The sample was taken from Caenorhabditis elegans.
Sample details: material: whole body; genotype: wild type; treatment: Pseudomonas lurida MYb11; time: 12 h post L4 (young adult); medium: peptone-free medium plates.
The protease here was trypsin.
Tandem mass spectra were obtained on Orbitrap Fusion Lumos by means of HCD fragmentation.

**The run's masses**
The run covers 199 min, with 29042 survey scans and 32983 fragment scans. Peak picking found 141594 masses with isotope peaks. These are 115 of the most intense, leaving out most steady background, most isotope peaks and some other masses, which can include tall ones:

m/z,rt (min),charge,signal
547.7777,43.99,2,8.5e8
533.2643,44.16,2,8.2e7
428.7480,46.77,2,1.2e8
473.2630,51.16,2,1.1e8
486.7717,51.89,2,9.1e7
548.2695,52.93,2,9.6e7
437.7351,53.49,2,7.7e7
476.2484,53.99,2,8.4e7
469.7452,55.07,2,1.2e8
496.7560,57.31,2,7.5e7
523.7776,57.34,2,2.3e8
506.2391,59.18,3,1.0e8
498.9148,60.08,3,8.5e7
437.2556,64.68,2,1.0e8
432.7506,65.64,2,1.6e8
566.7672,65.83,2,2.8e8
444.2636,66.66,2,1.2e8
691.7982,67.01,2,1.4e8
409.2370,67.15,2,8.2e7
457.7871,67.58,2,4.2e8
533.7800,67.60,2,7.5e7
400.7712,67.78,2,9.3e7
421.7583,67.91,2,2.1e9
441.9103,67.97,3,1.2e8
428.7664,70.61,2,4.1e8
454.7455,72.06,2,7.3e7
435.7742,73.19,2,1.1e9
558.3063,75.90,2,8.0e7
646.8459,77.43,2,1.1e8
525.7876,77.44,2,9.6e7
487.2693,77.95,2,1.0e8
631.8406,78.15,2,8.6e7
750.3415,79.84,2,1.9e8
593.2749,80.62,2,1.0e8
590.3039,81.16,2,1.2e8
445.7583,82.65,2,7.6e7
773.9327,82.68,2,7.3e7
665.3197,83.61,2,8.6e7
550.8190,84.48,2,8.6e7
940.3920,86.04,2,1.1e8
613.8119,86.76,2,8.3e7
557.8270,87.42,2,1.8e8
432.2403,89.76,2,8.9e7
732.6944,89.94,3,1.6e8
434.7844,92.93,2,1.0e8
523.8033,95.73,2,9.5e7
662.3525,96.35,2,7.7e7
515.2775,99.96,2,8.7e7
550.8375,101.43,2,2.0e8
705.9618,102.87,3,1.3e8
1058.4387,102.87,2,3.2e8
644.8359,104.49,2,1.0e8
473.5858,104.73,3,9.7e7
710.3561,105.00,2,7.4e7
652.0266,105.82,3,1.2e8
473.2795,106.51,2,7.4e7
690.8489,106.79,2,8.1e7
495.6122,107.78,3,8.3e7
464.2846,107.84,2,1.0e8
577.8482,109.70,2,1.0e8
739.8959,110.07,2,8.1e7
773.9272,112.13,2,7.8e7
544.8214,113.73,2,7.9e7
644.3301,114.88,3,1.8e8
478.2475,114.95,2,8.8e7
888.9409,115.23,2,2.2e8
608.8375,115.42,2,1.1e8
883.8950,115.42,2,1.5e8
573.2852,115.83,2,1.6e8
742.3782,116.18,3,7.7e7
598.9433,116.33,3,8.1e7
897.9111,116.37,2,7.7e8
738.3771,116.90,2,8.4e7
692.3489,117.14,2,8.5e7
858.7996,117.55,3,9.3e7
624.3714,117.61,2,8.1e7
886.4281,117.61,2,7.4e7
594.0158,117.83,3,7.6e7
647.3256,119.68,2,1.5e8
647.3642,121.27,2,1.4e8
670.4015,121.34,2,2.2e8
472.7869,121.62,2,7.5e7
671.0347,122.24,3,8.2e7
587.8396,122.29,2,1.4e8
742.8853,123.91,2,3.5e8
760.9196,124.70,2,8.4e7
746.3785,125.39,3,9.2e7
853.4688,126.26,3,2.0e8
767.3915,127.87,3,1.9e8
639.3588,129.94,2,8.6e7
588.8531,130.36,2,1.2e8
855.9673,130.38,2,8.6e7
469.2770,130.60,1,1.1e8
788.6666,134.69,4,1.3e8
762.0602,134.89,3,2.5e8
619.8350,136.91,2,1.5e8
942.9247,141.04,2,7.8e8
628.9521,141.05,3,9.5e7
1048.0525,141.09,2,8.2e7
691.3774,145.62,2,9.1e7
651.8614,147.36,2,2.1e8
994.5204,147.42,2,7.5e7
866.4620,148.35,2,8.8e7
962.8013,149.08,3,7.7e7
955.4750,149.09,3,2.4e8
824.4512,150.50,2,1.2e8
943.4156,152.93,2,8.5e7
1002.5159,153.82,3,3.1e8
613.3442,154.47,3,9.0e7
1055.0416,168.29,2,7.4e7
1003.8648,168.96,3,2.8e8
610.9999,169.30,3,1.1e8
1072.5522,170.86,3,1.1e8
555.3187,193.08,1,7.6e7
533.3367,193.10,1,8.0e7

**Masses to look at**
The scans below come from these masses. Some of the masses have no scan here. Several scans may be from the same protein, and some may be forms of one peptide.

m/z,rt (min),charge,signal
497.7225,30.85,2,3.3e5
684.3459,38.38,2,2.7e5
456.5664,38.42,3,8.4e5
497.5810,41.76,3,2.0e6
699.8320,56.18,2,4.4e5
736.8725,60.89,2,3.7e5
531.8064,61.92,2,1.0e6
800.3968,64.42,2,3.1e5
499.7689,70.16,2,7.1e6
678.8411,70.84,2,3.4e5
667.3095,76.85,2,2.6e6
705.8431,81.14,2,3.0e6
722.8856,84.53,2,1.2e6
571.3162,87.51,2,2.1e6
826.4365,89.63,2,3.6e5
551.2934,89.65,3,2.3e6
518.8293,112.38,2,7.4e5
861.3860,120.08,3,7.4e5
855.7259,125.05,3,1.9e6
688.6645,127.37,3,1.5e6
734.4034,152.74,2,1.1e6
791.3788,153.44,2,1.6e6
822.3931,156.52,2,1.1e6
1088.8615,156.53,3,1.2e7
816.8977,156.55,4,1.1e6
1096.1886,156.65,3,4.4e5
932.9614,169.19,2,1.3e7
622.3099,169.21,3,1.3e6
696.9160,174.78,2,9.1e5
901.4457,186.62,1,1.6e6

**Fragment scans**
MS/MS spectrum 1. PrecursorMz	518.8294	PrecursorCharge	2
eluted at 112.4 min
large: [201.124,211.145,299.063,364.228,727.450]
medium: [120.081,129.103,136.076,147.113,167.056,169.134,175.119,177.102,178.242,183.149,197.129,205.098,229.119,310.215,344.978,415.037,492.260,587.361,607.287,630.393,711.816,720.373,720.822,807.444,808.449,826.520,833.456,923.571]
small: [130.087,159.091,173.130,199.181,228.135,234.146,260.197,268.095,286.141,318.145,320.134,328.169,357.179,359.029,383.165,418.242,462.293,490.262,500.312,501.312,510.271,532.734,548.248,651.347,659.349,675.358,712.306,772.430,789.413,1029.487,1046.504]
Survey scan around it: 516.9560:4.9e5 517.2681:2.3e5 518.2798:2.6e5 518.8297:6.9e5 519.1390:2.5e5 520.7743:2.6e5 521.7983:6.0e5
Match: IPVPLVSVGR - 99%
Assigned peaks: y7 at 727.450 | b2 at 211.145 | y7++ at 364.228 | y8 at 826.520 | a2 at 183.149 | y9 at 923.571 | b3 at 310.215 | y6 at 630.393 | y1 at 175.119 | y4 at 418.242 | y9++ at 462.293

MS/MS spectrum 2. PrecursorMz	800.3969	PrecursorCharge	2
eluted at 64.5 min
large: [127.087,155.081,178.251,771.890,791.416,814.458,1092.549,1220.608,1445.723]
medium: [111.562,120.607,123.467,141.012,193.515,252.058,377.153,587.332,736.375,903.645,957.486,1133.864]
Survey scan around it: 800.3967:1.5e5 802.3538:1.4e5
Match: GPPQQYN[Deamidated]QVAQGGVR - 90%
Assigned peaks: y13 at 1445.723 | y11 at 1220.608 | y10 at 1092.549 | a2 at 127.087 | y8 at 814.458 | y14++ at 771.890 | b2 at 155.081 | y6 at 587.332

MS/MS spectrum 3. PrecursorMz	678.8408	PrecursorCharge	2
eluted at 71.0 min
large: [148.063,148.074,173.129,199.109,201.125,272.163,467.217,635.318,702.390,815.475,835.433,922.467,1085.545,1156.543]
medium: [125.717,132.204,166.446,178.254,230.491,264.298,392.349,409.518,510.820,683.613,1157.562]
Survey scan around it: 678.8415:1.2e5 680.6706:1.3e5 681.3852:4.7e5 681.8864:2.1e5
Match: SLAYSSISSTANR - 90%
Assigned peaks: y9 at 922.467 | y6 at 635.318 | b3 at 272.163 | b2 at 201.125 | y8 at 835.433 | a2 at 173.129

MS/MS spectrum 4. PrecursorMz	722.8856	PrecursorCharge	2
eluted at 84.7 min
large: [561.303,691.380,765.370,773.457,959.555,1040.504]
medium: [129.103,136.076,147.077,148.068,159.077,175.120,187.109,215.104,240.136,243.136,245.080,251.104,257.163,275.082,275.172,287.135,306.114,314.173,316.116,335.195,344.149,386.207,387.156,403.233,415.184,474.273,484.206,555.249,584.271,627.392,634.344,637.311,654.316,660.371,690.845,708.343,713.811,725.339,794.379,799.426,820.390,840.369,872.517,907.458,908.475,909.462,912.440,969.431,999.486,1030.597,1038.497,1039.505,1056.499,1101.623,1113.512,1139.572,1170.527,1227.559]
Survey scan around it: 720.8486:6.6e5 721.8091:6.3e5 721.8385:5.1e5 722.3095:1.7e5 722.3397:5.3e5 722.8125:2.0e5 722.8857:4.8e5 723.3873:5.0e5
Match: VDEAASVLVSAQKQ - 99%
Assigned peaks: y7 at 773.457 | y5 at 561.303 | y9 at 959.555 | b2 at 215.104 | y2 at 275.172 | internal-DEA at 316.116 | y6 at 660.371 | y10 at 1030.597 | y8 at 872.517 | b3 at 344.149 | internal-DEAA at 387.156 | internal-SAQ at 287.135 | b6-H2O at 555.249 | b7-H2O at 654.316 | y11 at 1101.623 | a2 at 187.109 | y3 at 403.233 | y3-NH3 at 386.207 | b4 at 415.184 | y4 at 474.273 | y2-H2O at 257.163 | y1 at 147.077

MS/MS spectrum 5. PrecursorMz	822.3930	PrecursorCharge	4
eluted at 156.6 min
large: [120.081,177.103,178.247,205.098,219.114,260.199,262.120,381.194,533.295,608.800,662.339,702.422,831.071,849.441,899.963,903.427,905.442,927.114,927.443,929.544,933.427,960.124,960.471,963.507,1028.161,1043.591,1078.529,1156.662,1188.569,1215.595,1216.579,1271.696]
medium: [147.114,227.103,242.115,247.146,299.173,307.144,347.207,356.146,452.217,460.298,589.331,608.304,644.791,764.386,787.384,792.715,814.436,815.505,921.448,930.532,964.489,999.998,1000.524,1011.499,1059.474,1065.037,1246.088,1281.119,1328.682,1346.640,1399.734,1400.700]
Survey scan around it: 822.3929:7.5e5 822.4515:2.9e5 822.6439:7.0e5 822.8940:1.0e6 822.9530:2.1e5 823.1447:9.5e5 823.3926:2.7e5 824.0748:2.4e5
Match: GFGFVAFANPEEAETAVQALHDSTIEGTDLK with a sodium ion in place of a proton (+21.982 Da) (unlocalised) - 90%
Assigned peaks: a2 at 177.103 | y26+++ isotope at 927.443 | y22++ at 1188.569 | immonium F at 120.081 | b3 at 262.120 | y11 at 1215.595 | b2 at 205.098 | y10 at 1078.529 | y2 at 260.199 | y26+++ at 927.114 | y9 at 963.507 | y16++ at 849.441 | y17++ at 899.963 | y5 at 533.295 | y6 at 662.339 | y29+++ at 1028.161 | y11++ isotope at 608.800 | y27+++ at 960.124 | y25+++ at 903.427 | internal-AF at 219.114 | y18++ at 964.489 | y11++ at 608.304 | y1 at 147.114 | y24++ at 1281.119 | y14++ at 764.386 | y12 at 1328.682 | y13 at 1399.734 | internal-AVQ at 299.173 | y19++ at 999.998 | y22+++ at 792.715 | internal-FV at 247.146

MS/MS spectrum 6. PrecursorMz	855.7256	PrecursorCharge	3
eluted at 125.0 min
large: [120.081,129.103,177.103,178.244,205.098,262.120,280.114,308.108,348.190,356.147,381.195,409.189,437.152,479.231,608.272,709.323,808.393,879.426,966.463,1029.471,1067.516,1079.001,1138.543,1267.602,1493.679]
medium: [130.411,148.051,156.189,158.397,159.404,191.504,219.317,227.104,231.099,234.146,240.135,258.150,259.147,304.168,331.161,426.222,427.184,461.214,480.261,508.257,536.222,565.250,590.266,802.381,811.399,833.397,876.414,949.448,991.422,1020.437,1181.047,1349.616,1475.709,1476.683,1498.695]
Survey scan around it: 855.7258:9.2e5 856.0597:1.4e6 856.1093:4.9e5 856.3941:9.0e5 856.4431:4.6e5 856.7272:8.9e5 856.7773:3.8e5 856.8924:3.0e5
Match: GFGFVC[Carbamidomethyl]FEKPEEATSAVTEMNSK - 99%
Assigned peaks: y14 at 1493.679 | a2 at 177.103 | y6 at 709.323 | y7 at 808.393 | y9 at 966.463 | b3 at 262.120 | a4 at 381.195 | b2 at 205.098 | internal-C[Carbamidomethyl]FE at 437.152 | y18++ at 1029.471 | y4 at 479.231 | y10 at 1067.516 | immonium F at 120.081 | y8 at 879.426 | y5 at 608.272 | y3 at 348.190 | b4 at 409.189 | y1-H2O at 129.103 | y19++ at 1079.001 | internal-PEE at 356.147 | internal-C[Carbamidomethyl]F-CO at 280.114 | internal-C[Carbamidomethyl]F at 308.108 | y12 at 1267.602 | y11 at 1138.543 | y14-NH3 at 1476.683 | a5 at 480.261 | y17++ at 949.448 | y21++ at 1181.047 | y2 at 234.146 | b5 at 508.257 | internal-PE at 227.104 | y5-H2O at 590.266 | internal-GFV at 304.168 | internal-C[Carbamidomethyl]FEK at 565.250 | internal-TE at 231.099 | y15-H2O++ at 802.381 | y15++ at 811.399 | internal-VC[Carbamidomethyl]FE at 536.222 | y3-NH3 at 331.161 | b13 at 1498.695 | internal-PEEA at 427.184 | y4-H2O at 461.214

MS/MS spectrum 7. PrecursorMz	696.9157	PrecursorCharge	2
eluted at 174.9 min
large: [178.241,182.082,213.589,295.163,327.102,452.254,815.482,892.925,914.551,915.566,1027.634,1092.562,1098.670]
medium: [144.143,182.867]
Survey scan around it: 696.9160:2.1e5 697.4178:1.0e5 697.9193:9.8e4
Match: no confident match

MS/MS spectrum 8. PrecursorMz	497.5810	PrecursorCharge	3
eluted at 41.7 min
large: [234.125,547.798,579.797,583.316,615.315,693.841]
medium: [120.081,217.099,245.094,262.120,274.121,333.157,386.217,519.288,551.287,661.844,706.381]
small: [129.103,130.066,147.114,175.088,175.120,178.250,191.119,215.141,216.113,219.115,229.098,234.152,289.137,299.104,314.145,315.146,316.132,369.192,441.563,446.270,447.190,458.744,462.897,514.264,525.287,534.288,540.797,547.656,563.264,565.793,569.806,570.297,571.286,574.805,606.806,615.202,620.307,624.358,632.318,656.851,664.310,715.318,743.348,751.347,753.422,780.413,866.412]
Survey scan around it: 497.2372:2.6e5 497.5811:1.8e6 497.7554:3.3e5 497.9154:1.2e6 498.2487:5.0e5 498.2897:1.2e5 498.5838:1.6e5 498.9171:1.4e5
Match: NFAGGQQM[Oxidation]VRPGGR - 99%
Assigned peaks: y12-CH4SO++ at 583.316 | y12++ at 615.315 | y11-CH4SO++ at 547.798 | y11++ at 579.797 | a2 at 234.125 | b2 at 262.120 | immonium F at 120.081 | y4 at 386.217 | b3 at 333.157 | y10-CH4SO++ at 519.288 | b2-NH3 at 245.094 | y10++ at 551.287 | b3-NH3 at 316.132 | y8++ at 458.744 | y12-NH3++ at 606.806 | y6-NH3 at 624.358 | y5-NH3 at 525.287 | y11-NH3++ at 571.286 | y4-NH3 at 369.192 | internal-FA-CO at 191.119 | b3-H2O at 315.146 | y1 at 175.120 | internal-FA at 219.115 | y9-NH3++ at 514.264 | internal-GQQ at 314.145

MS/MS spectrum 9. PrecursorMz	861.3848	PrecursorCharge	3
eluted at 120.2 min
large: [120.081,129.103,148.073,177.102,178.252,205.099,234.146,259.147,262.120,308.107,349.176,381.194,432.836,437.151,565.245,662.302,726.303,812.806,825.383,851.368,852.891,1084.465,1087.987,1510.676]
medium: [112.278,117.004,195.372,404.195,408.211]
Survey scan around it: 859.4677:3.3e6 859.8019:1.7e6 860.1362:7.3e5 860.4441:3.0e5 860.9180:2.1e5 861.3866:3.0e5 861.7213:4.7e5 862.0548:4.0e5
Compared with scan 6, this peptide measures about 16.98 Da heavier. Recurring here: scan 6's b2, b3 and y2. Shifted by that mass: that scan's y6 to 726.303, y7 to 825.383, y14 to 1510.676.
Match: GFGFVC[Carbamidomethyl]FEKPEEATSAVTEM[Oxidation]N[Deamidated]SK - 90%
Assigned peaks: y2 at 234.146 | a2 at 177.102 | b3 at 262.120 | b2 at 205.099 | y6 at 726.303 | y14 at 1510.676 | immonium F at 120.081 | y1-H2O at 129.103 | y3 at 349.176 | internal-C[Carbamidomethyl]FE at 437.151 | internal-C[Carbamidomethyl]F at 308.107 | y6-CH4SO at 662.302 | y7 at 825.383 | internal-C[Carbamidomethyl]FEK at 565.245

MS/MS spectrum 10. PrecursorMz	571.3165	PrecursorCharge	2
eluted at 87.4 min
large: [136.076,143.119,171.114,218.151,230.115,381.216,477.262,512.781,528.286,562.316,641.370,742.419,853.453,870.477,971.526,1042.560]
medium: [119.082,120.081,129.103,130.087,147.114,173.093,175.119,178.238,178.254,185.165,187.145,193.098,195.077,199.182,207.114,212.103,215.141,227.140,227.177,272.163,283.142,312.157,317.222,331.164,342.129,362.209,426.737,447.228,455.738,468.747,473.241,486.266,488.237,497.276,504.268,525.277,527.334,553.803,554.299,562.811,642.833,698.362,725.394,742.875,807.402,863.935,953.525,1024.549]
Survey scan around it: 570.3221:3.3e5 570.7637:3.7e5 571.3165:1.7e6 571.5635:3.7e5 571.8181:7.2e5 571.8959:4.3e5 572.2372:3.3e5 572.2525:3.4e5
Match: VATQTLFYAK - 99%
Assigned peaks: y6 at 742.419 | y8 at 971.526 | y9 at 1042.560 | b2 at 171.114 | a2 at 143.119 | y7 at 870.477 | y4 at 528.286 | y9-H2O++ at 512.781 | y8-H2O++ at 477.262 | y5 at 641.370 | y3 at 381.216 | y7-NH3 at 853.453 | parent-H2O++ at 562.316 | internal-TQ at 230.115 | immonium Y at 136.076 | y2 at 218.151 | y1 at 147.114 | y1-H2O at 129.103 | internal-TQ-H2O at 212.103 | b3 at 272.163 | parent-NH3++ at 562.811 | internal-TLF at 362.209 | y7-H2O++ at 426.737 | y9-H2O at 1024.549 | immonium F at 120.081 | y6-NH3 at 725.394 | internal-TQT at 331.164 | internal-AT at 173.093 | internal-TLFY at 525.277 | internal-TL at 215.141 | y1-NH3 at 130.087 | internal-TL-CO at 187.145 | y8++ at 486.266

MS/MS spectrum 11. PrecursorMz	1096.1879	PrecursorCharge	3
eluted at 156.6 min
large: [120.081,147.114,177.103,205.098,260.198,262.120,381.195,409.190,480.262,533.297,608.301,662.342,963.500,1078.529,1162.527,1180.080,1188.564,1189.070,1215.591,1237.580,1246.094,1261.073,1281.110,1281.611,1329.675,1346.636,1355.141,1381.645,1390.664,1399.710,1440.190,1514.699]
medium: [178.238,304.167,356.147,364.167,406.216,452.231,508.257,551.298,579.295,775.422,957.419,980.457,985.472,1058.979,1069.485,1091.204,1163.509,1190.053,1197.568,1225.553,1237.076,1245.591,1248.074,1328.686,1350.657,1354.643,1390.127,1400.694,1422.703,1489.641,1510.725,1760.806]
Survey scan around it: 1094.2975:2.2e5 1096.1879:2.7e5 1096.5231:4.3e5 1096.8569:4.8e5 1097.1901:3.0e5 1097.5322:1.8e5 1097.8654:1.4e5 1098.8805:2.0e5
Same neutral mass as scan 5, in a different charge state and at about the same time. Shared peaks include that scan's y9, y10, y11, y11++, y12, y13, y22++ and y24++.
Match: GFGFVAFANPEEAETAVQALHDSTIEGTDLK and a sodium ion in place of a proton (+21.982 Da), position not fixed by the fragments - 90%
Assigned peaks: y22++ isotope at 1189.070 | a4 at 381.195 | y2 at 260.198 | b3 at 262.120 | y11 at 1215.591 | y10 at 1078.529 | y5 at 533.297 | y6 at 662.342 | b4 at 409.190 | y9 at 963.500 | y22++ at 1188.564 | y26-NH3++ at 1381.645 | a2 at 177.103 | y23-NH3++ isotope at 1237.580 | b2 at 205.098 | y11++ at 608.301 | immonium F at 120.081 | a5 at 480.262 | y13 at 1399.710 | y1 at 147.114 | b22++ at 1162.527 | y24++ at 1281.110 | internal-GFV at 304.167 | y12 at 1328.686 | b6 at 579.295 | y7 at 775.422 | y11-H2O at 1197.568 | a6 at 551.298 | y23++ at 1245.591 | b5 at 508.257 | y25++ at 1354.643 | b24-NH3++ at 1248.074 | y23-NH3++ at 1237.076

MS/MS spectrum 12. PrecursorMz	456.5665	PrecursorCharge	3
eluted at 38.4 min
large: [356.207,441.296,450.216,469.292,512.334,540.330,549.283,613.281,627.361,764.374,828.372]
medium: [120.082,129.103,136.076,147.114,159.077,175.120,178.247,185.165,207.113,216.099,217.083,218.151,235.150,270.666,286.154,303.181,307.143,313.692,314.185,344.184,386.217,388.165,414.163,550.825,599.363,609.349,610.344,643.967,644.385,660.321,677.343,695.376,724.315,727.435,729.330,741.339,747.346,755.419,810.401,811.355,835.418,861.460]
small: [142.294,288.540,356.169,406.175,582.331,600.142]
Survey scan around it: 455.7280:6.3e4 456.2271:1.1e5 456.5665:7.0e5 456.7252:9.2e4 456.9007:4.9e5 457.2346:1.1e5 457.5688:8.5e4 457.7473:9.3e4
Match: RAQLASQYM[Oxidation]QR - 99%
Assigned peaks: b4 at 469.292 | b3 at 356.207 | y4-CH4SO at 549.283 | y4 at 613.281 | b5 at 540.330 | y6-CH4SO at 764.374 | a4 at 441.296 | y3 at 450.216 | y6 at 828.372 | a5 at 512.334 | b6 at 627.361 | y5-CH4SO at 677.343 | y3-CH4SO at 386.217 | b6-H2O at 609.349 | immonium Y at 136.076 | y2 at 303.181 | b7 at 755.419 | y5 at 741.339 | y6-NH3 at 811.355 | y1 at 175.120 | y5-NH3 at 724.315 | b6++ at 314.185 | internal-SQ at 216.099 | y2-NH3 at 286.154 | y4++ at 307.143 | a6 at 599.363 | b5++ at 270.666 | b4++ at 235.150 | internal-AS at 159.077 | y6-NH3++ at 406.175

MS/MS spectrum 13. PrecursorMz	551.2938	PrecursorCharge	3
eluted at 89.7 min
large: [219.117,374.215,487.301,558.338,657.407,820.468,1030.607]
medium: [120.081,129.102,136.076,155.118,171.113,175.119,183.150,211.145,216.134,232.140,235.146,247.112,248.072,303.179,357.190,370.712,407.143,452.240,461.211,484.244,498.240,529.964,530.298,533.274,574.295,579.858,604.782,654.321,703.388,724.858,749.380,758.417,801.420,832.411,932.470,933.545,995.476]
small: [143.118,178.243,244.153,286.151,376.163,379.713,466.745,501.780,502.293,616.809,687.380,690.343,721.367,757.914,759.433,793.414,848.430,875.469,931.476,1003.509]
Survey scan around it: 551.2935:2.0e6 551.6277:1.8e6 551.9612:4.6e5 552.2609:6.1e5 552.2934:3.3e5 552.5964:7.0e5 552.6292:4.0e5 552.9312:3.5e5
Match: M[Oxidation]VC[Carbamidomethyl]SKPLYVAIAQR - 99%
Assigned peaks: y5 at 558.338 | y9 at 1030.607 | a2 at 219.117 | y4 at 487.301 | y6 at 657.407 | y3 at 374.215 | y7 at 820.468 | y12++ at 703.388 | immonium Y at 136.076 | b2 at 247.112 | b7 at 832.411 | b8 at 995.476 | parent-CH4SO+++ isotope at 530.298 | y1 at 175.119 | b3 at 407.143 | internal-PL at 211.145 | b8++ at 498.240 | parent-CH4SO+++ at 529.964 | internal-SK at 216.134 | internal-PL-CO at 183.150 | y3-NH3 at 357.190 | internal-C[Carbamidomethyl]S at 248.072 | y10++ at 579.858 | internal-VA at 171.113 | y2 at 303.179 | y2-NH3 at 286.151 | y4++ at 244.153 | internal-VA-CO at 143.118 | b8-CH4SO at 931.476

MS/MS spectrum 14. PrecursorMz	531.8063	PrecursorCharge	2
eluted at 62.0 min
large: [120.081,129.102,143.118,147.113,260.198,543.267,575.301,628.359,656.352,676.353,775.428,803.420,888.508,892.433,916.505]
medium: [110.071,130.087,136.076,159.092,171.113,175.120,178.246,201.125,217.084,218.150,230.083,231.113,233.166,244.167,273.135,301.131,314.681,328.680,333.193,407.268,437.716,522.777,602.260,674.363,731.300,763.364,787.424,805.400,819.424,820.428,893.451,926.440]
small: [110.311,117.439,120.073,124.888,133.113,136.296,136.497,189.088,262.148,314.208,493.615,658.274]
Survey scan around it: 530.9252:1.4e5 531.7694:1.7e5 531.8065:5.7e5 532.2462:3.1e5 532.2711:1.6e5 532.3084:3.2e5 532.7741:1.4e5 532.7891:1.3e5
Match: RSGAGNIFIK - 90%
Assigned peaks: b8 at 803.420 | b7 at 656.352 | b6 at 543.267 | y9-H2O at 888.508 | y1 at 147.113 | b9 at 916.505 | a8 at 775.428 | y2 at 260.198 | a7 at 628.359 | immonium F at 120.081 | y1-H2O at 129.102 | y1-NH3 at 130.087 | b7++ at 328.680 | y3 at 407.268

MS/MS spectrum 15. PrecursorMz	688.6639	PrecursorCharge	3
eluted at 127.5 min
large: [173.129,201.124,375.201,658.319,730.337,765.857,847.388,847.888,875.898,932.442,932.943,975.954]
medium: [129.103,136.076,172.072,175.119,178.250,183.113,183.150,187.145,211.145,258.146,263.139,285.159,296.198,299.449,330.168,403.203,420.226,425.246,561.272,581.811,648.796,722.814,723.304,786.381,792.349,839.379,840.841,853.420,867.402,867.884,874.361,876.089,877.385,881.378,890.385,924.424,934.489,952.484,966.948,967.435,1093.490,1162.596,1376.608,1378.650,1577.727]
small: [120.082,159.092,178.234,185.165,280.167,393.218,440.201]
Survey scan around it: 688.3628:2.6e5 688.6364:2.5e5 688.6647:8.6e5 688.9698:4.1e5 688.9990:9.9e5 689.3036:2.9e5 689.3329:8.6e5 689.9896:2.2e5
Match: unknown

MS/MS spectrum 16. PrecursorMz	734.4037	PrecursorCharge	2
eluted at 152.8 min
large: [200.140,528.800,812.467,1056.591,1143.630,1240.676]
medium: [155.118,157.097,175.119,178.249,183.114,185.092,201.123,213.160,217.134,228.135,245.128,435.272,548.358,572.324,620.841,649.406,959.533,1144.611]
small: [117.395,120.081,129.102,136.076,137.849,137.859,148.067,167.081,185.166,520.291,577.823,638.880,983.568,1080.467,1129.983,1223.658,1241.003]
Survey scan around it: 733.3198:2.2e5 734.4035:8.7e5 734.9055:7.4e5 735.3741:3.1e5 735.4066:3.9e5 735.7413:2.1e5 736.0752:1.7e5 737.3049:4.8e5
Match: NIPSPFYTIFIR - 99%
Assigned peaks: y10 at 1240.676 | y8 at 1056.591 | a2 at 200.140 | y8++ at 528.800 | y6 at 812.467 | y9 at 1143.630 | y7 at 959.533 | y5 at 649.406 | internal-PS at 185.092 | y1 at 175.119 | internal-PF at 245.128 | b2 at 228.135 | internal-PS-CO at 157.097 | internal-PF-CO at 217.134 | y3 at 435.272 | y4 at 548.358 | y10++ at 620.841 | immonium F at 120.081 | y10-NH3 at 1223.658 | y8-NH3++ at 520.291 | immonium Y at 136.076 | internal-PS-H2O at 167.081

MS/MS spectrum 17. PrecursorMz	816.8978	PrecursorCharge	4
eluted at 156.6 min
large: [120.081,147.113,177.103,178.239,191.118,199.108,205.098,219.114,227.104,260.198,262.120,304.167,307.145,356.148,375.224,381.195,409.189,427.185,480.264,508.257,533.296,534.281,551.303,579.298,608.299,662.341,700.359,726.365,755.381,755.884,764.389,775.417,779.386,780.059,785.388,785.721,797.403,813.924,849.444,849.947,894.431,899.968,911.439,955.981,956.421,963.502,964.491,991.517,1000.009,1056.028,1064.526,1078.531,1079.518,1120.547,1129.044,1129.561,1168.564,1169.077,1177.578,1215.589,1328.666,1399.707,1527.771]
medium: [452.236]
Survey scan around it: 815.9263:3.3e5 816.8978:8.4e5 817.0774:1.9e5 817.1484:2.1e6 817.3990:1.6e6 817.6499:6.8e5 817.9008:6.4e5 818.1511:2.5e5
Relative to scan 11, the neutral mass is about 21.98 Da lighter. Recurring here: that scan's y6, y7, y9, y10, y11, y11++, y12 and y13. Moved by the same mass, divided by the ion's charge: scan 11's y22++ to 1177.578.
Match: GFGFVAFANPEEAETAVQALHDSTIEGTDLK - 99%
Assigned peaks: y17++ at 899.968 | y11 at 1215.589 | y20++ at 1064.526 | a2 at 177.103 | y18++ at 964.491 | y22++ at 1177.578 | y2 at 260.198 | y15++ at 813.924 | y19++ at 1000.009 | a4 at 381.195 | y5 at 533.296 | y22+++ isotope at 785.721 | y6 at 662.341 | y16++ isotope at 849.947 | y10 at 1078.531 | immonium F at 120.081 | b2 at 205.098 | internal-PE at 227.104 | internal-PEE at 356.148 | y13 at 1399.707 | y16++ at 849.444 | y12 at 1328.666 | b3 at 262.120 | b8-H2O at 779.386 | b4 at 409.189 | y14-NH3++ at 755.884 | y9 at 963.502 | b9 at 911.439 | a5 at 480.264 | y11++ at 608.299 | internal-AF at 219.114 | b8 at 797.403 | internal-PEEA at 427.185 | y22+++ at 785.388 | y22-H2O++ at 1168.564 | b6 at 579.298 | internal-PE-CO at 199.108 | b5 at 508.257 | y14++ at 764.389 | y14 at 1527.771 | y14-H2O++ at 755.381 | y7 at 775.417 | y18-NH3++ at 955.981 | y1 at 147.113 | internal-GFV at 304.167 | y13++ at 700.359 | y21++ at 1129.044 | internal-AF-CO at 191.118 | a6 at 551.303 | y21-NH3++ at 1120.547 | b7 at 726.365 | y3 at 375.224

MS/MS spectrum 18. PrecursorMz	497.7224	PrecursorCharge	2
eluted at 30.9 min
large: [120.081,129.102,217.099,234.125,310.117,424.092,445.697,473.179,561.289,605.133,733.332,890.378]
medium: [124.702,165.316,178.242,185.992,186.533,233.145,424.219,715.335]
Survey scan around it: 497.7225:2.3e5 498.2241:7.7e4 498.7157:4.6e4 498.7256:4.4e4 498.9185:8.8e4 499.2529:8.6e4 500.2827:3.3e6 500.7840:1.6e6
Match: NFGDHYNK - 50%; or another sequence or form - 50%
Assigned peaks: a2 at 234.125 | y6 at 733.332 | internal-GDHY at 473.179 | internal-GDH at 310.117 | y1-H2O at 129.102 | immonium F at 120.081 | y3 at 424.219

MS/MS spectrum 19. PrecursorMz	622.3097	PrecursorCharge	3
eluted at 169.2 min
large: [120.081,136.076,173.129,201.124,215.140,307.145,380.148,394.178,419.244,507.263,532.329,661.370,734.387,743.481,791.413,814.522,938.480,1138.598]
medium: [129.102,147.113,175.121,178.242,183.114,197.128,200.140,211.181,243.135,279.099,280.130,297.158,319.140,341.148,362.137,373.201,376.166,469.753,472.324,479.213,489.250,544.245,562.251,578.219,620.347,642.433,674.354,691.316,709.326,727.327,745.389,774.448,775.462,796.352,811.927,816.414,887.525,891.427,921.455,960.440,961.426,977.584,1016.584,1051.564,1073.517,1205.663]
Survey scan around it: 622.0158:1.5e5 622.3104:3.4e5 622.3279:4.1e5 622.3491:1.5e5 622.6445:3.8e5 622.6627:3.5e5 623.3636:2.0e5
Match: SIYDTFSLFGNILSC[Carbamidomethyl]K - 99%
Assigned peaks: a2 at 173.129 | y7 at 791.413 | y3 at 394.178 | y4 at 507.263 | y8 at 938.480 | immonium F at 120.081 | immonium Y at 136.076 | y2 at 307.145 | b2 at 201.124 | internal-YDT at 380.148 | y10 at 1138.598 | y6 at 734.387 | y5 at 620.347 | internal-YD at 279.099 | internal-YDT-H2O at 362.137 | y4-H2O at 489.250 | b6-H2O at 709.326 | y9 at 1051.564 | y8-NH3 at 921.455 | y1-H2O at 129.102 | b7-H2O at 796.352 | b2-H2O at 183.114 | b4 at 479.213 | b6 at 727.327 | y3-H2O at 376.166 | internal-FGN at 319.140 | b5-H2O at 562.251 | y1 at 147.113

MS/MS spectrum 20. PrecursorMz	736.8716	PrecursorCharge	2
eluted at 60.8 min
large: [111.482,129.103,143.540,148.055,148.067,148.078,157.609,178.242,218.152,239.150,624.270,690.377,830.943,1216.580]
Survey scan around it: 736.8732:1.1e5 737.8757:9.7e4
Match: KQFESYGNITSAK - 90%
Assigned peaks: y11 at 1216.580 | y1-H2O at 129.103 | b2-H2O at 239.150 | y7 at 690.377 | y2 at 218.152

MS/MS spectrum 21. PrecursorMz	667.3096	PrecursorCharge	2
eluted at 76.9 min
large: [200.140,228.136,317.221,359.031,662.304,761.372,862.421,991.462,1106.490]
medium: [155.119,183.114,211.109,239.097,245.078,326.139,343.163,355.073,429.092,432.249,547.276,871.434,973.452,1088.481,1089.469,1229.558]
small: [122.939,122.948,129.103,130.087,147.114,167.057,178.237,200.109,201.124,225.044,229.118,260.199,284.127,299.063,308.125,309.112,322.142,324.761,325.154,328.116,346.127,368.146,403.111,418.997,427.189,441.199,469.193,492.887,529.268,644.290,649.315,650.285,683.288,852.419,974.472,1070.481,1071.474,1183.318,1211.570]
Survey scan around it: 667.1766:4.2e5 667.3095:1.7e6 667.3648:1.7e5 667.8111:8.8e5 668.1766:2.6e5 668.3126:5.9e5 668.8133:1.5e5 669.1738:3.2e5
Match: NLDETVDDDGLK - 99%
Assigned peaks: y10 at 1106.490 | a2 at 200.140 | y8 at 862.421 | b2 at 228.136 | y6 at 662.304 | y9 at 991.462 | y7 at 761.372 | y3 at 317.221 | y4 at 432.249 | internal-TV-H2O at 183.114 | y5 at 547.276 | y10-H2O at 1088.481 | y9-H2O at 973.452 | b3 at 343.163 | b2-NH3 at 211.109 | y10-NH3 at 1089.469 | b3-NH3 at 326.139 | internal-DE at 245.078 | internal-TV at 201.124 | y1 at 147.114 | internal-DET at 346.127 | internal-DET-H2O at 328.116 | b3-H2O at 325.154 | y1-NH3 at 130.087 | y6-H2O at 644.290 | y5-H2O at 529.268 | y2 at 260.199 | internal-DDDG at 403.111 | internal-LD at 229.118 | y1-H2O at 129.103

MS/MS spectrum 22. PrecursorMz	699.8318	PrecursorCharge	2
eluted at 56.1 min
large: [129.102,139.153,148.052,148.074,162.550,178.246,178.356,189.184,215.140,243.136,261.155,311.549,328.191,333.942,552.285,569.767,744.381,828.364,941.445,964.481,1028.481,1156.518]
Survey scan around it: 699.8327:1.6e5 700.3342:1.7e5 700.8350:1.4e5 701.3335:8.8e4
Match: IEQSLM[Oxidation]EGAYNK - 99%
Assigned peaks: y7 at 828.364 | y9 at 1028.481 | a2 at 215.140 | y9-CH4SO at 964.481 | b2 at 243.136 | y10-H2O++ at 569.767 | y10 at 1156.518 | y2 at 261.155 | y5 at 552.285 | y8 at 941.445 | y1-H2O at 129.102

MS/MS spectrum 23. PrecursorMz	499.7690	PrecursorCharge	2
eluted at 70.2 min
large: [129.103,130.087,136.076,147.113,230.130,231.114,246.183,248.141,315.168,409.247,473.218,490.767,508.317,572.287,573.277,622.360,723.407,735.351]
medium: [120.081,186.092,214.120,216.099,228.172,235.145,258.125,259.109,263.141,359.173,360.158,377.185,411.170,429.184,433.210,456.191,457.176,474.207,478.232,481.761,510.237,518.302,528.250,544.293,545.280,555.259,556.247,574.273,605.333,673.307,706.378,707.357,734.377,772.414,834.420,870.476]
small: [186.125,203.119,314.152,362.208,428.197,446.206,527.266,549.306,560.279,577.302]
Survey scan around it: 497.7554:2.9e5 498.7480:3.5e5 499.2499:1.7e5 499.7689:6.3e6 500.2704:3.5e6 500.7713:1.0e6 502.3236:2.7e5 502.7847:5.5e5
Match: QFTNVYVK - 99%
Assigned peaks: parent-H2O++ at 490.767 | y6 at 723.407 | b5-H2O at 572.287 | y3 at 409.247 | b6-H2O at 735.351 | y1 at 147.113 | y2 at 246.183 | y5 at 622.360 | y4 at 508.317 | immonium Y at 136.076 | a2 at 248.141 | b4-H2O at 473.218 | y1-NH3 at 130.087 | internal-TNV at 315.168 | y1-H2O at 129.103 | internal-TN at 216.099 | y7 at 870.476 | b3-NH3 at 360.158 | b7-H2O at 834.420 | b2-NH3 at 259.109 | immonium F at 120.081 | b3 at 377.185 | b2-H2O at 258.125 | internal-TNVY at 478.232 | internal-VY-CO at 235.145 | internal-VY at 263.141 | y5-NH3 at 605.333 | y6-NH3 at 706.378 | y2-H2O at 228.172 | internal-NV at 214.120 | b3-H2O at 359.173 | y6++ at 362.208 | internal-NV-CO at 186.125

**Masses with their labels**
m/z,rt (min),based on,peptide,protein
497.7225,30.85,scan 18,NFGDHYNK (uncertain),"pab-1, if the peptide is right"
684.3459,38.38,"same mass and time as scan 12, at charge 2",RAQLASQYM[Oxidation]QR,pab-1
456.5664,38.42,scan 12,RAQLASQYM[Oxidation]QR,pab-1
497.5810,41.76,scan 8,NFAGGQQM[Oxidation]VRPGGR,pab-1
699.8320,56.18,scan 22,IEQSLM[Oxidation]EGAYNK,rpn-12
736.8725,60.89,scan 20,KQFESYGNITSAK,pab-1
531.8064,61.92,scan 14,RSGAGNIFIK,pab-1
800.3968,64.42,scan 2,GPPQQYN[Deamidated]QVAQGGVR,pab-1
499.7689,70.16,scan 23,QFTNVYVK,pab-1
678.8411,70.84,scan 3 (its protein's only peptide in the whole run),SLAYSSISSTANR,ints-4 (rests on one peptide)
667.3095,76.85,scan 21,NLDETVDDDGLK,pab-1
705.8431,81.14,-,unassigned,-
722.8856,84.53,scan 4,VDEAASVLVSAQKQ,pab-1
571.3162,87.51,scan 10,VATQTLFYAK,rpn-12
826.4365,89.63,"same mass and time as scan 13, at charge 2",M[Oxidation]VC[Carbamidomethyl]SKPLYVAIAQR,pab-1
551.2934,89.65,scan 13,M[Oxidation]VC[Carbamidomethyl]SKPLYVAIAQR,pab-1
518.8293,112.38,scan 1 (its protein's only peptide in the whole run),IPVPLVSVGR,srf-3 (rests on one peptide)
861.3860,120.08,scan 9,GFGFVC[Carbamidomethyl]FEKPEEATSAVTEM[Oxidation]N[Deamidated]SK,pab-1
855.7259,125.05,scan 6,GFGFVC[Carbamidomethyl]FEKPEEATSAVTEMNSK,pab-1
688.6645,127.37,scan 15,unassigned,-
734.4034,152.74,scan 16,NIPSPFYTIFIR,rpn-12
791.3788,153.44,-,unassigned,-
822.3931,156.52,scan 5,GFGFVAFANPEEAETAVQALHDSTIEGTDLK with a sodium ion in place of a proton (+21.982 Da); the site is not settled,pab-1
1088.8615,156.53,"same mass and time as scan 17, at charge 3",GFGFVAFANPEEAETAVQALHDSTIEGTDLK,pab-1
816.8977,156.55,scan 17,GFGFVAFANPEEAETAVQALHDSTIEGTDLK,pab-1
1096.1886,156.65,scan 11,GFGFVAFANPEEAETAVQALHDSTIEGTDLK + a sodium ion in place of a proton (+21.982 Da) (site open),pab-1
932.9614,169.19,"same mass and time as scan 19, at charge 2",SIYDTFSLFGNILSC[Carbamidomethyl]K,pab-1
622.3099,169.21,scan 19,SIYDTFSLFGNILSC[Carbamidomethyl]K,pab-1
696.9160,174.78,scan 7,unassigned,-
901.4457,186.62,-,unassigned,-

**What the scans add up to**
- Scans 2, 4, 5, 6, 8, 9, 11, 12, 13, 14, 17, 19, 20, 21 and 23: 12 peptides of Polyadenylate-binding protein (pab-1, Q9U302). These scans cover residues 116-125, 135-150, 211-218, 253-283, 323-347, 358-394, 399-409, 445-458, 496-510 and 633-646 of its 646 residues. Scan 18 may belong here too.
- Scans 10, 16 and 22: 3 peptides of 26S proteasome non-ATPase regulatory subunit 8 (rpn-12, Q23449). These scans cover residues 133-144, 151-162 and 235-244 of its 250 residues.